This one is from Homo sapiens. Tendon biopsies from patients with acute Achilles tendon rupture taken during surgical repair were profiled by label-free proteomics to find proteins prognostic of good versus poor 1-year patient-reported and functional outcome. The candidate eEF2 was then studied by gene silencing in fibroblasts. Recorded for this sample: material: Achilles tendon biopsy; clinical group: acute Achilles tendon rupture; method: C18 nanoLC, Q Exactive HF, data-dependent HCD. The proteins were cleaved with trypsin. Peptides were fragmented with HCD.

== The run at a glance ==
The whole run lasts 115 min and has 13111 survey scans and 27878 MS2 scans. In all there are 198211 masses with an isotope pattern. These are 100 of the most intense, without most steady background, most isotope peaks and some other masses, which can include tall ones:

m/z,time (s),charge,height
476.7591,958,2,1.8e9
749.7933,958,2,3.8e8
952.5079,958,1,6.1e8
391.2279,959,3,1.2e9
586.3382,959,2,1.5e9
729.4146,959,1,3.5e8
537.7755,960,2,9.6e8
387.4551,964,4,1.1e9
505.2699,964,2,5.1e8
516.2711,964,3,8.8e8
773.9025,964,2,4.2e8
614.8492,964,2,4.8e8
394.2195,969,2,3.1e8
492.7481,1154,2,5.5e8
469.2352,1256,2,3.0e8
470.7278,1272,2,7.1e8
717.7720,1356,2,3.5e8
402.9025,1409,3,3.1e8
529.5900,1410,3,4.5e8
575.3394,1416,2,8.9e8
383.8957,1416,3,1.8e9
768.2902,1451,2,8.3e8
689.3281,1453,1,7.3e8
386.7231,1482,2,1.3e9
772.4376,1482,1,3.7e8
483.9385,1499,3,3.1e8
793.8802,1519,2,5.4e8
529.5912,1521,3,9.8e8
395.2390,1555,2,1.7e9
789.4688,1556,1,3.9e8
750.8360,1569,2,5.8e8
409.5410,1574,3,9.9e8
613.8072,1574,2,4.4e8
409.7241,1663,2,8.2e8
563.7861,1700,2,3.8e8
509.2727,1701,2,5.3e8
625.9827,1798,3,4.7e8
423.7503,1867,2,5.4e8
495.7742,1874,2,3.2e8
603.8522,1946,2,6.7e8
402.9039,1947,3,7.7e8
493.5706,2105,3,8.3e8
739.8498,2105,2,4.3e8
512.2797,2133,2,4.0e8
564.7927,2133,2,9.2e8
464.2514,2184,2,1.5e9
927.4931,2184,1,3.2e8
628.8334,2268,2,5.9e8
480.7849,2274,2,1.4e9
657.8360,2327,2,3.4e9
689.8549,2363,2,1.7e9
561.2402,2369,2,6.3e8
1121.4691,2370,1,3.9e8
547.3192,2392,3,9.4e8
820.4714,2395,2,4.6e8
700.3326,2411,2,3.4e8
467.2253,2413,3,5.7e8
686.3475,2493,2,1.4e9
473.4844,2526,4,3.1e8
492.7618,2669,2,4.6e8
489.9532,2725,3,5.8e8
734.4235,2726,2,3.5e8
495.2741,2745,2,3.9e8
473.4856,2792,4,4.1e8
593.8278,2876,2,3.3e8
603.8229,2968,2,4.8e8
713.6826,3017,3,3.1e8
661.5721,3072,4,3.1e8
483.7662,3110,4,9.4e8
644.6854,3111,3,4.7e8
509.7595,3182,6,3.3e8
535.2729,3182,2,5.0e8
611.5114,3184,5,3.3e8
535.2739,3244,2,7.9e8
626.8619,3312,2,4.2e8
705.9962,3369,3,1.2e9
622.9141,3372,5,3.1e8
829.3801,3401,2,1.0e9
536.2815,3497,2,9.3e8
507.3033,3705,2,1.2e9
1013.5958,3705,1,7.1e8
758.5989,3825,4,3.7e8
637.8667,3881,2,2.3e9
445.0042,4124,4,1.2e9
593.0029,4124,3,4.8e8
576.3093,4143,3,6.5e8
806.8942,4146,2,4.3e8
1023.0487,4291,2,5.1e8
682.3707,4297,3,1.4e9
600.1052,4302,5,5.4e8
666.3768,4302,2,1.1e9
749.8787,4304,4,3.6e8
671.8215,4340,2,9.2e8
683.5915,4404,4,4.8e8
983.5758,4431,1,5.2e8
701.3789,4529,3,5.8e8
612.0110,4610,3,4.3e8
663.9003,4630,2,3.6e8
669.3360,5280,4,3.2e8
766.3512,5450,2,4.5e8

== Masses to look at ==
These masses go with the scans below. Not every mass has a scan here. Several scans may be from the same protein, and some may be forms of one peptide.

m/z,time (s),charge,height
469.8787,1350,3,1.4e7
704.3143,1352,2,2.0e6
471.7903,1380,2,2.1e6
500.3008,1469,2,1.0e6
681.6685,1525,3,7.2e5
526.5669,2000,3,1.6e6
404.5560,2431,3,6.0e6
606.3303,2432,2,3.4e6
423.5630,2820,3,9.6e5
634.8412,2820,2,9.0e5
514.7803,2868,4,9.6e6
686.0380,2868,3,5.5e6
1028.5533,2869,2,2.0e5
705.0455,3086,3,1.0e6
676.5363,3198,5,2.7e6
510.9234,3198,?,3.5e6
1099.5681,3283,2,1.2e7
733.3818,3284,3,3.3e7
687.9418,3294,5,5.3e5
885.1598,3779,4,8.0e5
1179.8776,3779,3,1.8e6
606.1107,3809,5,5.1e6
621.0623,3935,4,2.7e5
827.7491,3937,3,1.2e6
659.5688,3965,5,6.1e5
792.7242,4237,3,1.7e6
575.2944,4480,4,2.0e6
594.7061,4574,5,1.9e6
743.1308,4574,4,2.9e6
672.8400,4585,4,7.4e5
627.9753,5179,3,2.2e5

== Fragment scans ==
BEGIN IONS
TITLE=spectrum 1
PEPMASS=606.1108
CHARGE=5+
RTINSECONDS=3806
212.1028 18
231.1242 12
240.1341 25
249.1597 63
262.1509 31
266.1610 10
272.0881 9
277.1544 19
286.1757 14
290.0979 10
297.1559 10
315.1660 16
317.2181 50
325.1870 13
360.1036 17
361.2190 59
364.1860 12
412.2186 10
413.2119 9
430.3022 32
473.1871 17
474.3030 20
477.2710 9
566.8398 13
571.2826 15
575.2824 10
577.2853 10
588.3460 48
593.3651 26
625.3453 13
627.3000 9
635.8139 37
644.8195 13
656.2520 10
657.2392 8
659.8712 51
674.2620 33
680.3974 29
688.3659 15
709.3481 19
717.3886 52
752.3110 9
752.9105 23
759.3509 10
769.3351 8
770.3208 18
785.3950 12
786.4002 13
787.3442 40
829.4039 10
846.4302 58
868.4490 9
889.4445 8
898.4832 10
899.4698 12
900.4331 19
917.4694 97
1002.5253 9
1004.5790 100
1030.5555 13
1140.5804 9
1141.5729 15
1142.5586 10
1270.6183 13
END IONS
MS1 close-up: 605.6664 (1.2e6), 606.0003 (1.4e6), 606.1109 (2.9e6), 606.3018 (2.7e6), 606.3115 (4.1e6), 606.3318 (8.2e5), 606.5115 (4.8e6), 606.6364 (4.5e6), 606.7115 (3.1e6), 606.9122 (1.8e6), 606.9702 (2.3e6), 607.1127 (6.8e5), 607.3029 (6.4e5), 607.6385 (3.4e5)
Ion assignments:
266.1610  b2
272.0881  int SSD-H2O
290.0979  int SSD
297.1559  int GEK-H2O
315.1660  int GEK
317.2181  y3
325.1870  int PNL
364.1860  int LSY
412.2186  int GEKP
430.3022  y4
477.2710  int LSYI
566.8398  y10 2+
575.2824  int PNLSY
593.3651  y5
659.8712  y12 2+
680.3974  y6
688.3659  int PNLSYI
752.9105  y13 2+
1004.5790  y9
Peptide matches:
#1 KHYLM[Carbamidomethyl]WGLSSDFWGEKPNLSYIIGK [less likely, 15%]
#2 KHYLMWGLSSD[Carbamidomethyl]FWGEKPNLSYIIGK [less likely, 10%]
#3 KH[Carbamidomethyl]YLMWGLSSDFWGEKPNLSYIIGK [less likely, 10%]
#4 another sequence or form [more likely than not, 65%]
From: Complement C3 (C3, P01024), if the peptide is right

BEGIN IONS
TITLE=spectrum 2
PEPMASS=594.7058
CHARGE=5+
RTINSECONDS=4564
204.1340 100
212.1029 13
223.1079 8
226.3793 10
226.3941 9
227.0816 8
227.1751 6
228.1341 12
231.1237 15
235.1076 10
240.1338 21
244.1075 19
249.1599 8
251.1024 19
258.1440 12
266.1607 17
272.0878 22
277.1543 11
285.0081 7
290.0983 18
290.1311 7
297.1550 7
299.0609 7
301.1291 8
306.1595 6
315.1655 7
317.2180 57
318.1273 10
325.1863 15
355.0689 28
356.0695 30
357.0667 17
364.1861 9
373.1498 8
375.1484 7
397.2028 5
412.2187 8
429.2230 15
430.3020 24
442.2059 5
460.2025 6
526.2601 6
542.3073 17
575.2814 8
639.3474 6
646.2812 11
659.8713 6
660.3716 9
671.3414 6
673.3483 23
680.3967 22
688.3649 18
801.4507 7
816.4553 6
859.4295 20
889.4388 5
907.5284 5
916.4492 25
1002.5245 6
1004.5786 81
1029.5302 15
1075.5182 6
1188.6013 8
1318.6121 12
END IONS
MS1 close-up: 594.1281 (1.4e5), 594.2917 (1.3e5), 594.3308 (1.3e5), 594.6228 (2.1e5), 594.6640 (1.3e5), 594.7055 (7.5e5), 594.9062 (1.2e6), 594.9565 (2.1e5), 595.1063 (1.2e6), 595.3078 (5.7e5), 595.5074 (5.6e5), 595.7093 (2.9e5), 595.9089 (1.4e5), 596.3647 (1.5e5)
Ion assignments:
204.1340  y2
212.1029  int PN
223.1079  int SY-CO
227.1751  int II
228.1341  int NL
240.1338  int EK-H2O
244.1075  int WG
249.1599  int YL-CO
251.1024  int SY
258.1440  int EK
266.1607  b2
272.0878  int SSD-H2O
277.1543  int YL
290.0983  int SSD
290.1311  int MW-CO
297.1550  int GEK-H2O
301.1291  int HY
315.1655  int GEK
317.2180  y3
318.1273  int MW
325.1863  int PNL
364.1861  int LSY
373.1498  int WGE
375.1484  int MWG
412.2187  int GEKP
429.2230  b3
430.3020  y4
542.3073  b4
575.2814  int PNLSY
659.8713  y12 2+
660.3716  y12 2+ isotope
673.3483  b5
680.3967  y6
688.3649  int PNLSYI
859.4295  b6
907.5284  y8
916.4492  b7
1004.5786  y9
1029.5302  b8
1318.6121  b11
Peptide matches:
#1 KHYLMWGLSSDFWGEKPNLSYIIGK [almost certain, 99%]
From: Complement C3 (C3, P01024)

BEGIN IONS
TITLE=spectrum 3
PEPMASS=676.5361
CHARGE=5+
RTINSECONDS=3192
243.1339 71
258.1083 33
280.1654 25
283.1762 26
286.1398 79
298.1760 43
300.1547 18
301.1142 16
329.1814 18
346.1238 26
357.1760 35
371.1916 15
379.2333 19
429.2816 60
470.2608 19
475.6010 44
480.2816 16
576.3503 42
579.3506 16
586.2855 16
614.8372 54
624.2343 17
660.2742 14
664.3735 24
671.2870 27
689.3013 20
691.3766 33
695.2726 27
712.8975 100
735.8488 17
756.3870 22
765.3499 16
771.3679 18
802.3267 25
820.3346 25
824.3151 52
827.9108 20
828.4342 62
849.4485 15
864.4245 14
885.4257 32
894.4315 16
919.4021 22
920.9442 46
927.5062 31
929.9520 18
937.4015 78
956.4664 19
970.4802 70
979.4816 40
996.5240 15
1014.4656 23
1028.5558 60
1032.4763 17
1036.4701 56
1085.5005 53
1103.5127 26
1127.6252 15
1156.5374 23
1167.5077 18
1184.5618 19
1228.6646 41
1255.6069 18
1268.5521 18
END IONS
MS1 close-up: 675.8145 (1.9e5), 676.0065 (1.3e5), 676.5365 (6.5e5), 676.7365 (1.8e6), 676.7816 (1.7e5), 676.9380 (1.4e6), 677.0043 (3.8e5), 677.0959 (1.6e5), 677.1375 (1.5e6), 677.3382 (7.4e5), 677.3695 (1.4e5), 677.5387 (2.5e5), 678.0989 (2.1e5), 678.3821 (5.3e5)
Ion assignments:
243.1339  b2
280.1654  y5-NH3 2+
283.1762  int PGK
298.1760  int PVT
301.1142  int QGD
346.1238  int ESE
429.2816  y4
475.6010  y13 3+
576.3503  y5
614.8372  y11 2+
664.3735  y12 2+
671.2870  b6-H2O
689.3013  b6
691.3766  y6
712.8975  y13 2+
802.3267  b7-H2O
820.3346  b7
828.4342  y7
919.4021  b8
927.5062  y8
996.5240  y19-H2O 2+
1014.4656  b9-H2O
1028.5558  y9
1032.4763  b9
1127.6252  y10
1228.6646  y11
Peptide matches:
#1 LESEETMVLEAHDAQGDVPVTVTVHDFPGKK [almost certain, 99%]
From: Complement C3 (C3, P01024)

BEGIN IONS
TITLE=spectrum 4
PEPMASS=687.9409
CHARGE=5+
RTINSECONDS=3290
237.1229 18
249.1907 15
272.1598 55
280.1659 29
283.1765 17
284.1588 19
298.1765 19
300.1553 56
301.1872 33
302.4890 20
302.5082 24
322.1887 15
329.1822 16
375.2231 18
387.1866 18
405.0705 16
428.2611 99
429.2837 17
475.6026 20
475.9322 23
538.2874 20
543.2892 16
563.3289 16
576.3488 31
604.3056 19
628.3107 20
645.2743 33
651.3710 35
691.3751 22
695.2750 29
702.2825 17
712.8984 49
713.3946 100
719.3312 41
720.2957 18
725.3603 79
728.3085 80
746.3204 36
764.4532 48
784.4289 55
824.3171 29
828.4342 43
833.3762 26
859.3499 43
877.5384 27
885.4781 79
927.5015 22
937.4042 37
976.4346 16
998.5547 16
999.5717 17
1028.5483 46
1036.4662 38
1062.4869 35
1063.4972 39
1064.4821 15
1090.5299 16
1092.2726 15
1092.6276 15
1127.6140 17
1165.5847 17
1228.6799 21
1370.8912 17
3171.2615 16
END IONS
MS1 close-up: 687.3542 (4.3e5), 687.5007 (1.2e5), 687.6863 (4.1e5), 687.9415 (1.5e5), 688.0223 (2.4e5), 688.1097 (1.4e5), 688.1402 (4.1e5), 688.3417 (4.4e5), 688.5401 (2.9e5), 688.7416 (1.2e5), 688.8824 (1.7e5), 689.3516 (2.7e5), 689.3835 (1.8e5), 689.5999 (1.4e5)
Ion assignments:
272.1598  a2
280.1659  y5-NH3 2+
283.1765  int PGK
298.1765  int PVT
300.1553  b2
387.1866  b3
429.2837  y4
475.6026  y13 3+
576.3488  y5
645.2743  b5
691.3751  y6
712.8984  y13 2+
728.3085  b6-H2O
746.3204  b6
828.4342  y7
859.3499  b7-H2O
927.5015  y8
976.4346  b8
1028.5483  y9
1127.6140  y10
1165.5847  y22-NH3 2+
1228.6799  y11
Peptide matches:
#1 [Carbamidomethyl]-LESEETMVLEAHDAQGDVPVTVTVHDFPGKK [less likely, 35%]
#2 another sequence or form [more likely than not, 65%]
From: Complement C3 (C3, P01024), if the peptide is right

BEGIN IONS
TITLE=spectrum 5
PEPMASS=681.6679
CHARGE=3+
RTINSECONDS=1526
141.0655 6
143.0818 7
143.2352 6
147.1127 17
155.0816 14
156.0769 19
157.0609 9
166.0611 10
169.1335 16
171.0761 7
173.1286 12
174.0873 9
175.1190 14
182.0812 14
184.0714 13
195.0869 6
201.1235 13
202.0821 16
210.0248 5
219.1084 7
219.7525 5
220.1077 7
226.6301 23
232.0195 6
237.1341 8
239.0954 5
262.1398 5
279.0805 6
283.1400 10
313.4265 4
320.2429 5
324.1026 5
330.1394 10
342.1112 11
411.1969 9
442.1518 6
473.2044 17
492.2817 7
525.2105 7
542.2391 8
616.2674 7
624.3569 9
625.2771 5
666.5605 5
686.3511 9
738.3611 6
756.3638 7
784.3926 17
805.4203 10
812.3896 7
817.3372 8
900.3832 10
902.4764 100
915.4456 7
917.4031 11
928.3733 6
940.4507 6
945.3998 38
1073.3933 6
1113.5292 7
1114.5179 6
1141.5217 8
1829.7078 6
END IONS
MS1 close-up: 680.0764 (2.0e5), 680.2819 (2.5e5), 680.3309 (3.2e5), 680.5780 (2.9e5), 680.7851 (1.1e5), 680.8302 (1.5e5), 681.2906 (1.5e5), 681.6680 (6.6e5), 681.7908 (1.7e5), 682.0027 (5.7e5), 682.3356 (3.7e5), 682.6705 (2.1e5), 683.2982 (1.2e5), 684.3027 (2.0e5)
Ion assignments:
147.1127  y1
174.0873  a2
184.0714  b2-H2O
202.0821  b2
283.1400  int PGQ
330.1394  b3
411.1969  int PGQQ
473.2044  b8 2+
492.2817  y4
542.2391  int PGQQM
805.4203  y7
817.3372  b7
902.4764  y8
917.4031  a8
928.3733  b8-NH3
945.3998  b8
1113.5292  a10
1141.5217  b10
Peptide matches:
#1 [Carbamidomethyl]-SGQSEDRQPVPGQQMTLK [about even, 40%]
#2 another sequence or form [about even, 60%]
From: Complement C3 (C3, P01024), if the peptide is right

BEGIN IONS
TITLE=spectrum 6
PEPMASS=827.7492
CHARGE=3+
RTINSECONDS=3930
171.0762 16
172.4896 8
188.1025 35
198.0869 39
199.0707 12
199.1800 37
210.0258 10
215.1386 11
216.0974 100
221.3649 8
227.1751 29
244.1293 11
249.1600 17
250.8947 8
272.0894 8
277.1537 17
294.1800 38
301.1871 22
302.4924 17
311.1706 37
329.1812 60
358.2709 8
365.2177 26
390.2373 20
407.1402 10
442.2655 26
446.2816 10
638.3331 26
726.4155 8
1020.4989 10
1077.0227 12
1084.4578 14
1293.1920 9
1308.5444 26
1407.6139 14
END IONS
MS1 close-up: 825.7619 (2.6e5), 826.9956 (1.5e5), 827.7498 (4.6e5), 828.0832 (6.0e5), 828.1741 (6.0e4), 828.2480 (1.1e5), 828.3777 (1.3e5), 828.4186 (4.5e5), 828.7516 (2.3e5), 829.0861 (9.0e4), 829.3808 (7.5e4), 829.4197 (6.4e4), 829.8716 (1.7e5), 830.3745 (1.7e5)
Ion assignments:
188.1025  a2
198.0869  b2-H2O
199.0707  b2-NH3
199.1800  int LI-CO
215.1386  int TL
216.0974  b2
227.1751  int LI
244.1293  int DK
277.1537  y2-NH3
294.1800  y2
301.1871  a3
311.1706  b3-H2O
329.1812  b3
365.2177  y3
390.2373  int IIY
442.2655  b4
638.3331  y5
1020.4989  y17 2+
1077.0227  y18 2+
1084.4578  y9
1308.5444  y11
1407.6139  y12
Peptide matches:
#1 NTLIIYLDKVSHSEDDC[Carbamidomethyl]LAFK [highly likely, 90%]
From: Complement C3 (C3, P01024)

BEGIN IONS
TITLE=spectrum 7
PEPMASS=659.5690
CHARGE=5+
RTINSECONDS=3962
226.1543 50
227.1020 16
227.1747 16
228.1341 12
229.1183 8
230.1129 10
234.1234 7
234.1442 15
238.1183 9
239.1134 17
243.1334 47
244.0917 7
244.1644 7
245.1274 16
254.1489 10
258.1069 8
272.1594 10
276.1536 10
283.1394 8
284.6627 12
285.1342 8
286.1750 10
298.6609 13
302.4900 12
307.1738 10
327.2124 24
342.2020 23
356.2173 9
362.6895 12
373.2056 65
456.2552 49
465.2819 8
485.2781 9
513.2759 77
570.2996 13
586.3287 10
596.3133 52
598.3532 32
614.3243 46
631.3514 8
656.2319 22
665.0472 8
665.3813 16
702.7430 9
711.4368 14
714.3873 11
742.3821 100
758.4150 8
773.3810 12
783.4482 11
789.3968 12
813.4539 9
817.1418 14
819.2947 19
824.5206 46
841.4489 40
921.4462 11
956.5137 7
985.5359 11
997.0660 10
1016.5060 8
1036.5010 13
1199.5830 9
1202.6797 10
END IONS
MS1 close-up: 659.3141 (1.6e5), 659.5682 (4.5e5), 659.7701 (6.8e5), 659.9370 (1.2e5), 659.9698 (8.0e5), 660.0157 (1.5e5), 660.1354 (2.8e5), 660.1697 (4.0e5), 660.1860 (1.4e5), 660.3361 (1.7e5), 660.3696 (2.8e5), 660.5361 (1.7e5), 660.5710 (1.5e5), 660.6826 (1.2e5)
Ion assignments: no ion series assigned
Peptide matches: no confident match

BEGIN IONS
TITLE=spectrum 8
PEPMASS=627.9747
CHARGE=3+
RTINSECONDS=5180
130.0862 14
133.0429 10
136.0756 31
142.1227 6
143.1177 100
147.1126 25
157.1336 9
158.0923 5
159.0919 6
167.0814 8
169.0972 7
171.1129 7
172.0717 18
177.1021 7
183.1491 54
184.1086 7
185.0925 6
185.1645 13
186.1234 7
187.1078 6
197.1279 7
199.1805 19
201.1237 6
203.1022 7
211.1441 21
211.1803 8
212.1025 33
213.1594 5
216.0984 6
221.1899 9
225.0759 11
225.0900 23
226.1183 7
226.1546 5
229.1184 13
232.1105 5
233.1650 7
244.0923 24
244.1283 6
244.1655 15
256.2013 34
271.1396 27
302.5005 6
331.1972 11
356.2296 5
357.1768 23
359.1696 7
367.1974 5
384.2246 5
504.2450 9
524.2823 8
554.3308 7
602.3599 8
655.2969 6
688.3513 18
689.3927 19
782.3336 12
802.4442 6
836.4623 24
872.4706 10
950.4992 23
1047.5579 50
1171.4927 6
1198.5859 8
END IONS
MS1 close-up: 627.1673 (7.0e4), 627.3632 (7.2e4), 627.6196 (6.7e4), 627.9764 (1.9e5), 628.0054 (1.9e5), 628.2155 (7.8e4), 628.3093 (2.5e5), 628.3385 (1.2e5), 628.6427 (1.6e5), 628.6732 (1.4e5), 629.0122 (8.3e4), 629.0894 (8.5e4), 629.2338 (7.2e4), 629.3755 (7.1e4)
Ion assignments:
130.0862  y1-NH3
136.0756  imm. Y
147.1126  y1
216.0984  a2
226.1546  y2-H2O
244.0923  b2
244.1655  y2
331.1972  y3
357.1768  b3
504.2450  b4
688.3513  y6
782.3336  b6
872.4706  y8
1198.5859  y11-NH3
Peptide matches:
#1 [Carbamidomethyl]-ADLFYDVEALDLESPK [more likely than not, 70%]
#2 another sequence or form [less likely, 30%]
From: Histidine-rich glycoprotein (HRG, P04196), if the peptide is right

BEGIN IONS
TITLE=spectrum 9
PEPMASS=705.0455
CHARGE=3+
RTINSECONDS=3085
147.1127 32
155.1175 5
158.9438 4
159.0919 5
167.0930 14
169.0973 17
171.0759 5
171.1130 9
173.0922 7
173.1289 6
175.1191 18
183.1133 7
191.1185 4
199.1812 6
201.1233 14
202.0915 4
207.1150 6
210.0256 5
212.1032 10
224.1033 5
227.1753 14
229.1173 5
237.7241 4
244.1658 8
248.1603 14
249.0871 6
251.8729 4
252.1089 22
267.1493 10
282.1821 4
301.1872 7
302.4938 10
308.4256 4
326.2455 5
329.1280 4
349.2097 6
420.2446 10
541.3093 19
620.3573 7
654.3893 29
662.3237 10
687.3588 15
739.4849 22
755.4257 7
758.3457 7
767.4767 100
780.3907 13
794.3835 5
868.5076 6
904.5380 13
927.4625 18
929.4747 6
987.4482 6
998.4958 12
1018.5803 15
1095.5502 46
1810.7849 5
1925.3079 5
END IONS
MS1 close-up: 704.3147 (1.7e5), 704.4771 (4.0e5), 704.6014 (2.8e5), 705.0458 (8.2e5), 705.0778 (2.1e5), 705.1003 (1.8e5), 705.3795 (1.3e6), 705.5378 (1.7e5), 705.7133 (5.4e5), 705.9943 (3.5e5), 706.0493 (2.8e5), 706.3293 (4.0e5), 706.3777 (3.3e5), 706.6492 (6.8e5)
Ion assignments:
147.1127  y1
169.0973  int PA
173.0922  int AT
173.1289  int SL-CO
183.1133  int SL-H2O
199.1812  int LL-CO
201.1233  int SL
212.1032  int NP
227.1753  int LL
229.1173  int VE
248.1603  y2
252.1089  int HN
349.2097  y3
420.2446  y4
541.3093  b4
620.3573  y6
654.3893  b5
739.4849  a6
767.4767  b6
780.3907  y7
904.5380  b7
927.4625  y8
998.4958  y9
1018.5803  b8
1095.5502  y10
Peptide matches:
#1 [Carbamidomethyl]-VRVELLHNPAFC[Carbamidomethyl]SLATTK [more likely than not, 70%]
#2 another sequence or form [less likely, 30%]
From: Complement C3 (C3, P01024), if the peptide is right

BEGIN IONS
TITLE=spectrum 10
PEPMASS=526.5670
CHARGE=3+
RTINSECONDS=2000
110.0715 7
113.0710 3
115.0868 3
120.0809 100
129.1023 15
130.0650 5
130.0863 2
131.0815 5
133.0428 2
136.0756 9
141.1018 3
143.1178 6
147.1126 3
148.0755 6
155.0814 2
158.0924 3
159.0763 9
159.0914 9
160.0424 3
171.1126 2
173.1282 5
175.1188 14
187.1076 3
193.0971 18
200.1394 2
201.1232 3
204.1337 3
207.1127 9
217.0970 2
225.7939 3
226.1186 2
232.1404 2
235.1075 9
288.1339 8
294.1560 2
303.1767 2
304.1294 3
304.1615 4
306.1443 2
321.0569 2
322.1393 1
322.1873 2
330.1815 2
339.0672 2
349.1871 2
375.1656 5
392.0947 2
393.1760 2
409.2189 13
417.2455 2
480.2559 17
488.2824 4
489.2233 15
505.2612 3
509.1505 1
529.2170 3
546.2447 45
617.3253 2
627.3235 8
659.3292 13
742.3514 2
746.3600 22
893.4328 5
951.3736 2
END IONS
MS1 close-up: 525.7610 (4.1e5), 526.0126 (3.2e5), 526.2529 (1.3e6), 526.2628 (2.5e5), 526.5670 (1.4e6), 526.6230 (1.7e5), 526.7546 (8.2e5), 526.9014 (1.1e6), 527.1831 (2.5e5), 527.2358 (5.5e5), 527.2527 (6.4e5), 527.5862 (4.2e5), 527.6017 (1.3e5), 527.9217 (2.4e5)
Ion assignments:
120.0809  imm. F
131.0815  int AS-CO
136.0756  imm. Y
158.0924  y1-NH3
159.0763  int AS
175.1188  y1
193.0971  a1
207.1127  int SF-CO
217.0970  int SF-H2O
235.1075  int SF
288.1339  int FAS-H2O
306.1443  int FAS
322.1873  y2
349.1871  b2
409.2189  y3
480.2559  y4
627.3235  y5
742.3514  y6
951.3736  b7
Peptide matches:
#1 [Carbamidomethyl]-YKEENDDFASFR [more likely than not, 70%]
#2 YK[Carbamidomethyl]EENDDFASFR [less likely, 5%]
#3 another sequence or form [less likely, 25%]
From: Histidine-rich glycoprotein (HRG, P04196), if the peptide is right

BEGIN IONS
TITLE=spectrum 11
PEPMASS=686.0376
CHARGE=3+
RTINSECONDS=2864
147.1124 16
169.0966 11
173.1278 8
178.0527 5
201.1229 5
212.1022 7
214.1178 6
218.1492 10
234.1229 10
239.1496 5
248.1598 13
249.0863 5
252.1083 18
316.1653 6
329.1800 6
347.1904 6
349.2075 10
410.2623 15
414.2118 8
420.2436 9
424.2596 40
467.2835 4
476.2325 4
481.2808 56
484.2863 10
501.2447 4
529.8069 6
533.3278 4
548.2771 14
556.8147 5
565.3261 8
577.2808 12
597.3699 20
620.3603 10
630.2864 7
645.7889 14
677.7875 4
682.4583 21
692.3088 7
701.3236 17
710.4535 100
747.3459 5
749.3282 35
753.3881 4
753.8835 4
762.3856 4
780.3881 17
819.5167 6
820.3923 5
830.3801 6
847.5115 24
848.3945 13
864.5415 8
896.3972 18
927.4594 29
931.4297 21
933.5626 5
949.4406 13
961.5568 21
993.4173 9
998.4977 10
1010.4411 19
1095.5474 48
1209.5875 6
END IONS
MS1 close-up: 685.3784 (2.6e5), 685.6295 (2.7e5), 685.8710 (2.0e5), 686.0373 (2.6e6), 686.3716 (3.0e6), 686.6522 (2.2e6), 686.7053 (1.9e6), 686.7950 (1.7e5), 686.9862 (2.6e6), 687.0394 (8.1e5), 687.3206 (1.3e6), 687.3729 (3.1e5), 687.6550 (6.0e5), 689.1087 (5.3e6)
Ion assignments:
147.1124  y1
169.0966  int PA
173.1278  int SL-CO
201.1229  int SL
212.1022  int NP
239.1496  b2-NH3
248.1598  y2
252.1083  int HN
316.1653  int PAF
349.2075  y3
420.2436  y4
424.2596  b7 2+
481.2808  b8 2+
484.2863  b4
529.8069  b9 2+
533.3278  y5
548.2771  y10 2+
556.8147  b10-NH3 2+
565.3261  b10 2+
597.3699  b5
620.3603  y6
682.4583  a6
710.4535  b6
753.3881  b13-H2O 2+
753.8835  b13-NH3 2+
762.3856  b13 2+
780.3881  y7
819.5167  a7
847.5115  b7
927.4594  y8
933.5626  a8
961.5568  b8
998.4977  y9
1095.5474  y10
1209.5875  y11
Peptide matches:
#1 VRVELLHNPAFC[Carbamidomethyl]SLATTK [almost certain, 99%]
From: Complement C3 (C3, P01024)
Another precursor seems to contribute: LYHSEAFTVNFGDTEEAK, charge 3, m/z 686.65; its peaks: y2 218.1492, y3 347.1904, b3 414.2118, y4 476.2325, b4 501.2447, y5 577.2808, b5 630.2864, y6 692.3088, b6 701.3236, y7 749.3282, b7 848.3945, y8 896.3972, b8 949.4406, y9 1010.4411

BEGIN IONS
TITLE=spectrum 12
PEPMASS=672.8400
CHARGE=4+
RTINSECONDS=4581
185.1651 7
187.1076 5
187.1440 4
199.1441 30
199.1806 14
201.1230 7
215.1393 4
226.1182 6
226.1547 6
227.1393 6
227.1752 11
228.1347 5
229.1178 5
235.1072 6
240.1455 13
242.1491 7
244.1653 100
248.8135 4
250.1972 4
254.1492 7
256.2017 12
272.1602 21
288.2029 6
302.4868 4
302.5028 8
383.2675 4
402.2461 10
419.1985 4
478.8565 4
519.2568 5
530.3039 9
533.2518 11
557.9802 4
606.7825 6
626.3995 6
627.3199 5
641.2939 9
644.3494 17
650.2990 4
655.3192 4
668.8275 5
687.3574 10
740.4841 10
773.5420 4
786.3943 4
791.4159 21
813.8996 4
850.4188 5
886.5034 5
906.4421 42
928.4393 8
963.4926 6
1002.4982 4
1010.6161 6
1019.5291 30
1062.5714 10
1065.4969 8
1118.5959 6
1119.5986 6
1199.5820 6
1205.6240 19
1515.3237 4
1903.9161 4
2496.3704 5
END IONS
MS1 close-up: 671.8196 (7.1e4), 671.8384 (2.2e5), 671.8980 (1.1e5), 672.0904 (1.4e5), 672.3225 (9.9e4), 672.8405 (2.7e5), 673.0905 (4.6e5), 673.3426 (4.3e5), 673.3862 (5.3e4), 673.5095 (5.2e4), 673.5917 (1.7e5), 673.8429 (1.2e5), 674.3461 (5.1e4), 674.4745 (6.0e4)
Ion assignments:
187.1076  int SV
199.1806  int IL-CO
201.1230  int LD-CO
227.1752  int IL
228.1347  int NI
229.1178  int LD
235.1072  int FS
244.1653  a2
254.1492  b2-H2O
272.1602  b2
288.2029  y2
402.2461  y3
530.3039  y4
627.3199  y5-NH3
644.3494  y5
668.8275  b11 2+
791.4159  y6
906.4421  y7
1002.4982  y8-NH3
1019.5291  y8
1118.5959  y9
1119.5986  y9 isotope
1199.5820  b10
1205.6240  y10
Peptide matches:
#1 [Carbamidomethyl]-TILDDLRAEDHFSVIDFNQNIR [more likely than not, 70%]
#2 another sequence or form [less likely, 30%]
From: Inter-alpha-trypsin inhibitor heavy chain H2 (ITIH2, P19823), if the peptide is right

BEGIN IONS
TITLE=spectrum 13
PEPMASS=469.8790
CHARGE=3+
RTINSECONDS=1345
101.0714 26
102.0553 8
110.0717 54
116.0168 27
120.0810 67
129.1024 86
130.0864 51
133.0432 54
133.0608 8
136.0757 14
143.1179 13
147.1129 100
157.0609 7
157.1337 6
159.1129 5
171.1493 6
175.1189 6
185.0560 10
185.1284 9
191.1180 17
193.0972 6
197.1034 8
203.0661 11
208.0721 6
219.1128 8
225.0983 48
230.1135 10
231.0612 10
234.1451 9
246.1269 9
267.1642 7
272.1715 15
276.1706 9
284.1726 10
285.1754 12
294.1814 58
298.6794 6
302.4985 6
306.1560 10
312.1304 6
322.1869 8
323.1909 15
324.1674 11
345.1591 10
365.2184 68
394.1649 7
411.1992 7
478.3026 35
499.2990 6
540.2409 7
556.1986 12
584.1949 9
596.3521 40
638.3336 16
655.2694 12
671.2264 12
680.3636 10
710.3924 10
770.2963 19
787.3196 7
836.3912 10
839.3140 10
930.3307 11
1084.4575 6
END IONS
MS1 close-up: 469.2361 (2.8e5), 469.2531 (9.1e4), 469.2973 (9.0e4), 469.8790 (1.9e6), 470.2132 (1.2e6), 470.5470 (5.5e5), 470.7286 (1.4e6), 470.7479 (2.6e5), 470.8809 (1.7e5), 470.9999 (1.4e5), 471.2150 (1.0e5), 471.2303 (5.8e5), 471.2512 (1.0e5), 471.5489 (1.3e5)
Relative to scan 6, the neutral mass is about 1073.61 Da lighter. The peaks in common include scan 6's y2, y3, y5 and y9.
Ion assignments:
102.0553  imm. E
110.0717  imm. H
120.0810  imm. F
129.1024  y1-H2O
130.0864  y1-NH3
133.0432  imm. C(cam)
147.1129  y1
157.1337  int LA-CO
159.1129  a2
185.1284  int LA
191.1180  int AF-CO
197.1034  int SH-CO
203.0661  int DD-CO
219.1128  int AF
225.0983  int SH
231.0612  int DD
276.1706  y2-H2O
294.1814  y2
306.1560  b3-H2O
312.1304  int SHS
324.1674  b3
345.1591  int C[Carbamidomethyl]LA
365.2184  y3
411.1992  b4
478.3026  y4
540.2409  b5
638.3336  y5
655.2694  b6
770.2963  b7
930.3307  b8
1084.4575  y9
Peptide matches:
#1 VSHSEDDC[Carbamidomethyl]LAFK [almost certain, 99%]
From: Complement C3 (C3, P01024)

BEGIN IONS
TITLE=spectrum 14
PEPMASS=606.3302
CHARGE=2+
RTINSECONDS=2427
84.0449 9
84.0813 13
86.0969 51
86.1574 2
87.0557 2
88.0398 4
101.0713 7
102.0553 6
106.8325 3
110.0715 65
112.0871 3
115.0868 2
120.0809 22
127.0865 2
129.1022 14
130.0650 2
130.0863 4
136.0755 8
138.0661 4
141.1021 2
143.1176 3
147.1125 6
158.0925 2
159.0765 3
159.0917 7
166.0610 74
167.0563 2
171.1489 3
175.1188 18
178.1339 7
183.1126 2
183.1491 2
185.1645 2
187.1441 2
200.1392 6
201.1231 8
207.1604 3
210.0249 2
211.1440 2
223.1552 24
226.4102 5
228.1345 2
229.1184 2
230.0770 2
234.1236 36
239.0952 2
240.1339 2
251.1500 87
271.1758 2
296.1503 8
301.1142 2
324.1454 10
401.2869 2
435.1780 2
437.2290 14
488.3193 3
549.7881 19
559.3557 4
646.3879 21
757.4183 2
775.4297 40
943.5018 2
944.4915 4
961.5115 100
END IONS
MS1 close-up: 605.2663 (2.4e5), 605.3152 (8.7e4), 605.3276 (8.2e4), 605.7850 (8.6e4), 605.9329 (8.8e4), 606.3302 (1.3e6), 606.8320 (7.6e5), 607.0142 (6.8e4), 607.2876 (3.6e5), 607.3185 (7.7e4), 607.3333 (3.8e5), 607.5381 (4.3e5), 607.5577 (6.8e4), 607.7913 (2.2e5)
Ion assignments:
84.0449  imm. E-H2O
86.0969  imm. L/I
102.0553  imm. E
110.0715  imm. H
112.0871  imm. R-NH3
158.0925  y1-NH3
159.0765  int SA
159.0917  imm. W
175.1188  y1
183.1126  int SL-H2O
201.1231  int SL
223.1552  a2
251.1500  b2
271.1758  y2-NH3
296.1503  int HW-CO
324.1454  int HW
401.2869  y3
437.2290  b3
488.3193  y4
549.7881  y9 2+
559.3557  y5
646.3879  y6
757.4183  y7-H2O
775.4297  y7
943.5018  y8-H2O
944.4915  y8-NH3
961.5115  y8
Peptide matches:
#1 IHWESASLLR [almost certain, 99%]
From: Complement C3 (C3, P01024)

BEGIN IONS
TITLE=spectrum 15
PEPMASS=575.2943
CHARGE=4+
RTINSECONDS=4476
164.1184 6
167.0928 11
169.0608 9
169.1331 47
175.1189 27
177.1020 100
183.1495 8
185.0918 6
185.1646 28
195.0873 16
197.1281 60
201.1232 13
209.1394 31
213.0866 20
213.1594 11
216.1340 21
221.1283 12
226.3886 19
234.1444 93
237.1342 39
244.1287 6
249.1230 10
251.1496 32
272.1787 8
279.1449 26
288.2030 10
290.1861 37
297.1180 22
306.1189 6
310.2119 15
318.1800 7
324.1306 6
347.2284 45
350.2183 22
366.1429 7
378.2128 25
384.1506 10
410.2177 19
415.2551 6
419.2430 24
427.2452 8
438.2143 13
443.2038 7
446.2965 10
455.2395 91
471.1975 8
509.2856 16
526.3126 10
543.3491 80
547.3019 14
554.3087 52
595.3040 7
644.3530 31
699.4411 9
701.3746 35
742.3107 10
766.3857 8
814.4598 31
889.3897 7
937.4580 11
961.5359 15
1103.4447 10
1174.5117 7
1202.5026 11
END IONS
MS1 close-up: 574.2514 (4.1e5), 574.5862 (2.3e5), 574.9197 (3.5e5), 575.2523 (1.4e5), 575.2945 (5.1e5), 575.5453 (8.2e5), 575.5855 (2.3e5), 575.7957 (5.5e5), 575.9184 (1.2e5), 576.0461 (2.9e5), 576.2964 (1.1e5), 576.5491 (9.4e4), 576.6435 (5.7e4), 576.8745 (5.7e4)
Ion assignments:
167.0928  int GH-CO
169.1331  int VP-CO
177.1020  a1
185.0918  int PD-CO
185.1646  int VI-CO
195.0873  int GH
197.1281  int VP
201.1232  int IS
209.1394  int HV-CO
213.0866  int PD
213.1594  int VI
216.1340  y2-H2O
221.1283  int TF-CO
234.1444  y2
237.1342  int HV
249.1230  int TF
251.1496  int LH
272.1787  y5 2+
290.1861  a2
306.1189  int EGH-H2O
310.2119  int PVI
318.1800  b2
324.1306  int EGH
347.2284  y3
350.2183  y7 2+
427.2452  a3
446.2965  y4
455.2395  b3
471.1975  int FEGH
526.3126  a4
543.3491  y5
554.3087  b4
699.4411  y7
766.3857  b6
814.4598  y8
961.5359  y9
Peptide matches:
#1 [Carbamidomethyl]-FLHVPDTFEGHFDGVPVISK [more likely than not, 75%]
#2 another sequence or form [less likely, 25%]
From: Inter-alpha-trypsin inhibitor heavy chain H2 (ITIH2, P19823), if the peptide is right

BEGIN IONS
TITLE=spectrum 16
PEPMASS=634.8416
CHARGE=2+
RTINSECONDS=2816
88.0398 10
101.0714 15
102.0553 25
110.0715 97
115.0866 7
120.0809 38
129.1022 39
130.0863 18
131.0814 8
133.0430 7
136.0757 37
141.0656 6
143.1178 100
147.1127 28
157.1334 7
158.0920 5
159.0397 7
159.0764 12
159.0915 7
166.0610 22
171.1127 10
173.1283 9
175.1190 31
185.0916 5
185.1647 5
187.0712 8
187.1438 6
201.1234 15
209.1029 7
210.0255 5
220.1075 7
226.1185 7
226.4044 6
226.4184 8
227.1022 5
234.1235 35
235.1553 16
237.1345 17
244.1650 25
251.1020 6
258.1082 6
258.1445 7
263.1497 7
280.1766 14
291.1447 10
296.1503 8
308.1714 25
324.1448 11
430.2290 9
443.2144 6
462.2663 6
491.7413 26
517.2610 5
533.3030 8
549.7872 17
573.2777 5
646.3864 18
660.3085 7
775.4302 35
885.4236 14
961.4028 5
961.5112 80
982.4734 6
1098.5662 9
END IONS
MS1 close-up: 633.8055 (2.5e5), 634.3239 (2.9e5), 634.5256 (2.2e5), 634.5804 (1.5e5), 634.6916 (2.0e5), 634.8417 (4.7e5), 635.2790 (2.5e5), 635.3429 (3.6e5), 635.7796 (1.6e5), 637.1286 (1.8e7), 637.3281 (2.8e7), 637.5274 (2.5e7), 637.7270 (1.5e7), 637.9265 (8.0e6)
Compared with scan 14, this peptide measures about 57.02 Da heavier. The peaks in common include that scan's y1, y6, y7, y8 and y9 2+. Moved by the same mass: scan 14's b2 to 308.1714.
Ion assignments:
102.0553  imm. E
110.0715  imm. H
131.0814  int SA-CO
141.0656  int SA-H2O
143.1178  a1
158.0920  y1-NH3
159.0764  int SA
159.0915  imm. W
171.1127  b1
173.1283  int SL-CO
175.1190  y1
201.1234  int SL
296.1503  int HW-CO
308.1714  b2
324.1448  int HW
549.7872  y9 2+
646.3864  y6
775.4302  y7
961.5112  y8
1098.5662  y9
Peptide matches:
#1 [Carbamidomethyl]-IHWESASLLR [highly likely, 85%]
#2 another sequence or form [less likely, 15%]
From: Complement C3 (C3, P01024)

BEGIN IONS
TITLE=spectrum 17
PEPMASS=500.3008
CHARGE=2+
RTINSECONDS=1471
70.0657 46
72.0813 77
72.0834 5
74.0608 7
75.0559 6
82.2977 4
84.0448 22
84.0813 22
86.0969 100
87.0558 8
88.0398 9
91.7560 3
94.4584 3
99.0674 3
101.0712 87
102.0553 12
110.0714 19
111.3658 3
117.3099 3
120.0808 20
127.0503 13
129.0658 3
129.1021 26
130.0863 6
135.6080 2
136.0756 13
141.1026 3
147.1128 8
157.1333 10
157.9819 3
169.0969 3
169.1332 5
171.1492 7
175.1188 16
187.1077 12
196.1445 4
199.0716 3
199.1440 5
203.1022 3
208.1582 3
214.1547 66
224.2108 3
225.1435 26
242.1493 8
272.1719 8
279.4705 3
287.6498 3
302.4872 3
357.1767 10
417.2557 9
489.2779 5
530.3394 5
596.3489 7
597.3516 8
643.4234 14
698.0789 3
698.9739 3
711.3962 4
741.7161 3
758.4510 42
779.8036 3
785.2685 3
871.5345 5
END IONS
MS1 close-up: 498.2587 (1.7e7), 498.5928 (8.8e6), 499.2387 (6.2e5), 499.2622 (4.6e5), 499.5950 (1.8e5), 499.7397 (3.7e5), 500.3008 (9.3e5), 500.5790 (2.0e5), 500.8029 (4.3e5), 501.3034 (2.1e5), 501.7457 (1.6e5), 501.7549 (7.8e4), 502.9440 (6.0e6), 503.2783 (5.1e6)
Ion assignments:
84.0813  imm. K-NH3
86.0969  imm. L/I
87.0558  imm. N
88.0398  imm. D
101.0712  a1
129.0658  b1
175.1188  y1
214.1547  a2
242.1493  b2
357.1767  b3
417.2557  y3
530.3394  y4
643.4234  y5
758.4510  y6
871.5345  y7
Peptide matches:
#1 [Carbamidomethyl]-ALDLINKR [highly likely, 85%]
#2 another sequence or form [less likely, 15%]
From: Histidine-rich glycoprotein (HRG, P04196)

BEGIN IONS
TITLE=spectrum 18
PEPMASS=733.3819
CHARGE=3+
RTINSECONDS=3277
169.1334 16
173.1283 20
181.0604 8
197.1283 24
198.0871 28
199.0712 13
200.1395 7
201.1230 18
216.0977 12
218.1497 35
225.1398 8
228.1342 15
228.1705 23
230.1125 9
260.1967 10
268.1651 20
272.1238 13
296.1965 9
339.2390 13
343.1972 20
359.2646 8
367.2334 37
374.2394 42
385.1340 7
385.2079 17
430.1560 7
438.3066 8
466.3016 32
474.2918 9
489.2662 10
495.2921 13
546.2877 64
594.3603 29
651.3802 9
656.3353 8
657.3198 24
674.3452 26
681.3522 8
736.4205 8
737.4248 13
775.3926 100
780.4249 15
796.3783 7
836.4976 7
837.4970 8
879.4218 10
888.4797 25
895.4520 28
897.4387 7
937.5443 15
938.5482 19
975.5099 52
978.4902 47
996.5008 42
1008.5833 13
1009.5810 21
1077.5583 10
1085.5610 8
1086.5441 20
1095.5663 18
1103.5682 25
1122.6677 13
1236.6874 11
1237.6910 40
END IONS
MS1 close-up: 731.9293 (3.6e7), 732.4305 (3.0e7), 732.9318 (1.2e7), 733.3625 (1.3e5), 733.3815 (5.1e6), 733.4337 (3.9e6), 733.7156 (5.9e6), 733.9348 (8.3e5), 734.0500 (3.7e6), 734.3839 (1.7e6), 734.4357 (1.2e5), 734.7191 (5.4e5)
Ion assignments:
169.1334  a2
197.1283  b2
198.0871  int QS-H2O
200.1395  y2-H2O
201.1230  y2-NH3
216.0977  int QS
218.1497  y2
228.1342  int VQ
230.1125  int TQ
268.1651  int PVA
272.1238  int DGV
296.1965  b3
339.2390  a4
367.2334  b4
374.2394  y4
430.1560  int QGED
438.3066  a5
466.3016  b5
489.2662  y5
495.2921  int PVAVQ
546.2877  y6
594.3603  b6
651.3802  b7
656.3353  y7-H2O
657.3198  y7-NH3
674.3452  y7
775.3926  y8
780.4249  b8
888.4797  y9
895.4520  b9
975.5099  y10
978.4902  b10-H2O
996.5008  b10
1077.5583  b11-H2O
1085.5610  y11-H2O
1086.5441  y11-NH3
1095.5663  b11
1103.5682  y11
Peptide matches:
#1 VPVAVQGEDTVQSLTQGDGVAK [almost certain, 98%]
From: Complement C3 (C3, P01024)
Another precursor seems to contribute: VKDLATVYVDVLK, charge 2, m/z 731.93; its peaks: b2 228.1705, y2 260.1967, b3 343.1972, y3 359.2646, y4 474.2918, y6 736.4205

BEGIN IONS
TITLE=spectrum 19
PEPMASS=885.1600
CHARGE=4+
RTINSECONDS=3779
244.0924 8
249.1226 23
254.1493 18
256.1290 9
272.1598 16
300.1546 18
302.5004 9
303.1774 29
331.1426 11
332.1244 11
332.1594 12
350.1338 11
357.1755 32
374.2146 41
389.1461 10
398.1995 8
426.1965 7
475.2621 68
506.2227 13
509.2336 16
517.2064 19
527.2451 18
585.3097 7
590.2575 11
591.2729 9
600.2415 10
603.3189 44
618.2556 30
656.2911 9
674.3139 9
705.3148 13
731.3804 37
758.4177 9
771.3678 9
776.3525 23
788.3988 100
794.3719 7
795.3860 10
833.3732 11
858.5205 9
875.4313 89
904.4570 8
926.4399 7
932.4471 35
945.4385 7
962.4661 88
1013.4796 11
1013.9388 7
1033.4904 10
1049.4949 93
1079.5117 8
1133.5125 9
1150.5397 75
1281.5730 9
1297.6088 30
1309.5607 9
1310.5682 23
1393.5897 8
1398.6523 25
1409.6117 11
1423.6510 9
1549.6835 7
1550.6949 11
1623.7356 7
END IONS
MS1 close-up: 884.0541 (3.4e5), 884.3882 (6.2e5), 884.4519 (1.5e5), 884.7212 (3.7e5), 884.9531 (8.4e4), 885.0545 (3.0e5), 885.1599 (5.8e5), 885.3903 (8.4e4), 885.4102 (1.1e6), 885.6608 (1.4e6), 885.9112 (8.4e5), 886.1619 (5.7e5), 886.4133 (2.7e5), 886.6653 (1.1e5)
Ion assignments:
244.0924  int DAG
249.1226  int TF
256.1290  int TPG
272.1598  a3
300.1546  b3
303.1774  y2
331.1426  int IGC[Carbamidomethyl]
350.1338  int DYA
357.1755  b4
374.2146  y3
475.2621  y4
517.2064  b5
585.3097  y5-H2O
590.2575  a6
600.2415  b6-H2O
603.3189  y5
618.2556  b6
731.3804  y6
771.3678  y7-NH3
788.3988  y7
875.4313  y8
945.4385  y9-NH3
962.4661  y9
1013.9388  b21 2+
1049.4949  y10
1133.5125  y11-NH3
1150.5397  y11
1297.6088  y12
1393.5897  b14
1398.6523  y13
1549.6835  b16
1550.6949  b16 isotope
Peptide matches:
#1 ADIGC[Carbamidomethyl]TPGSGKDYAGVFSDAGLTFTSSSGQQTAQR [almost certain, 99%]
From: Complement C3 (C3, P01024)

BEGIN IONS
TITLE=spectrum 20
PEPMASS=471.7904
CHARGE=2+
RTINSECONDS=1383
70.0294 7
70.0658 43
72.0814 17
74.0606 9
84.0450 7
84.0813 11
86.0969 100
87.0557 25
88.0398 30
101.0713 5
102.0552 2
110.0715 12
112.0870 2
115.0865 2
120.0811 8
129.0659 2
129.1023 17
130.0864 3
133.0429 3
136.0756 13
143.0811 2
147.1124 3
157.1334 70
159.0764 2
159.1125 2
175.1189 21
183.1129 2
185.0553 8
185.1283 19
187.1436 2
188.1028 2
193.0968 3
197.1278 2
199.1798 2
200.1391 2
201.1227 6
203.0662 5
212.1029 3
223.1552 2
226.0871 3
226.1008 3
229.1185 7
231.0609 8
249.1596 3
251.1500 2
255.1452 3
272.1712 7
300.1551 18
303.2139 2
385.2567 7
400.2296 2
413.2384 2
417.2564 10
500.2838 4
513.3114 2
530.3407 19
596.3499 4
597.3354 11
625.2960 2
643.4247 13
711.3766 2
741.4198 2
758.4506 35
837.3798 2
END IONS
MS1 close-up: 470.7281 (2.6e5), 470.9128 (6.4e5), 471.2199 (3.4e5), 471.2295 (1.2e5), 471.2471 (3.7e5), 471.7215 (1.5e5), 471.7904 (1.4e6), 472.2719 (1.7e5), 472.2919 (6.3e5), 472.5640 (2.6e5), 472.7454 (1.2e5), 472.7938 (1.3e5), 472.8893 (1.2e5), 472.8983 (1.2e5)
Relative to scan 17, this peptide measures about 57.02 Da lighter. The peaks in common include that scan's y1, y3, y4, y5 and y6. Moved by the same mass: that scan's b2 to 185.1283, b3 to 300.1551.
Ion assignments:
84.0813  imm. K-NH3
86.0969  imm. L/I
87.0557  imm. N
88.0398  imm. D
112.0870  imm. R-NH3
157.1334  a2
175.1189  y1
185.1283  b2
201.1227  int LD-CO
229.1185  int LD
300.1551  b3
303.2139  y2
400.2296  y3-NH3
413.2384  b4
417.2564  y3
513.3114  y4-NH3
530.3407  y4
643.4247  y5
741.4198  y6-NH3
758.4506  y6
Peptide matches:
#1 ALDLINKR [almost certain, 99%]
From: Histidine-rich glycoprotein (HRG, P04196)

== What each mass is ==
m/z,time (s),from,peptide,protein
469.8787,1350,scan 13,VSHSEDDC[Carbamidomethyl]LAFK,C3
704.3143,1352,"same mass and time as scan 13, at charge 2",VSHSEDDC[Carbamidomethyl]LAFK,C3
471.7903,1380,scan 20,ALDLINKR,HRG
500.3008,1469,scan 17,[Carbamidomethyl]-ALDLINKR,HRG
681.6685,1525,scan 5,[Carbamidomethyl]-SGQSEDRQPVPGQQMTLK (only a guess),"C3, if the peptide is right"
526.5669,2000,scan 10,[Carbamidomethyl]-YKEENDDFASFR (uncertain),"HRG, if the peptide is right"
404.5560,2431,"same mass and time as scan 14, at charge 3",IHWESASLLR,C3
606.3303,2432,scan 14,IHWESASLLR,C3
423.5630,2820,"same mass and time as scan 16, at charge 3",[Carbamidomethyl]-IHWESASLLR,C3
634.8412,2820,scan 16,[Carbamidomethyl]-IHWESASLLR,C3
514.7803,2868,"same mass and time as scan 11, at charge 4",VRVELLHNPAFC[Carbamidomethyl]SLATTK,C3
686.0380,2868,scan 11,VRVELLHNPAFC[Carbamidomethyl]SLATTK,C3
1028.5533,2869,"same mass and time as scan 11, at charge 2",VRVELLHNPAFC[Carbamidomethyl]SLATTK,C3
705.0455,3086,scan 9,[Carbamidomethyl]-VRVELLHNPAFC[Carbamidomethyl]SLATTK (uncertain),"C3, if the peptide is right"
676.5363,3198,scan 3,LESEETMVLEAHDAQGDVPVTVTVHDFPGKK,C3
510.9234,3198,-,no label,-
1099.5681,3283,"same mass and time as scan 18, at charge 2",VPVAVQGEDTVQSLTQGDGVAK,C3
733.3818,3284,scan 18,VPVAVQGEDTVQSLTQGDGVAK,C3
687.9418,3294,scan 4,[Carbamidomethyl]-LESEETMVLEAHDAQGDVPVTVTVHDFPGKK (only a guess),"C3, if the peptide is right"
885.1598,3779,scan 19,ADIGC[Carbamidomethyl]TPGSGKDYAGVFSDAGLTFTSSSGQQTAQR,C3
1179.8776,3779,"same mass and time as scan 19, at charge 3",ADIGC[Carbamidomethyl]TPGSGKDYAGVFSDAGLTFTSSSGQQTAQR,C3
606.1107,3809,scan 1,KHYLM[Carbamidomethyl]WGLSSDFWGEKPNLSYIIGK (only a guess),"C3, if the peptide is right"
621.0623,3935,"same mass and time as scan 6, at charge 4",NTLIIYLDKVSHSEDDC[Carbamidomethyl]LAFK,C3
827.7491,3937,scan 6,NTLIIYLDKVSHSEDDC[Carbamidomethyl]LAFK,C3
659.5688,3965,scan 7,no label,-
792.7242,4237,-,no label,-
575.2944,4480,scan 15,[Carbamidomethyl]-FLHVPDTFEGHFDGVPVISK (uncertain),"ITIH2, if the peptide is right"
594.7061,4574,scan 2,KHYLMWGLSSDFWGEKPNLSYIIGK,C3
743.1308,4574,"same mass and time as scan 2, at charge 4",KHYLMWGLSSDFWGEKPNLSYIIGK,C3
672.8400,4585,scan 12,[Carbamidomethyl]-TILDDLRAEDHFSVIDFNQNIR (uncertain),"ITIH2, if the peptide is right"
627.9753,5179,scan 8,[Carbamidomethyl]-ADLFYDVEALDLESPK (uncertain),"HRG, if the peptide is right"

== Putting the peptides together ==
- Scans 2, 3, 6, 11, 13, 14, 16, 18 and 19: 8 peptides of Complement C3 (C3, P01024). These scans cover residues 36-66, 387-408, 623-657, 862-879, 1311-1320, 1442-1462 and 1600-1624 of its 1663 residues. Scans 1, 4, 5 and 9 may belong here too.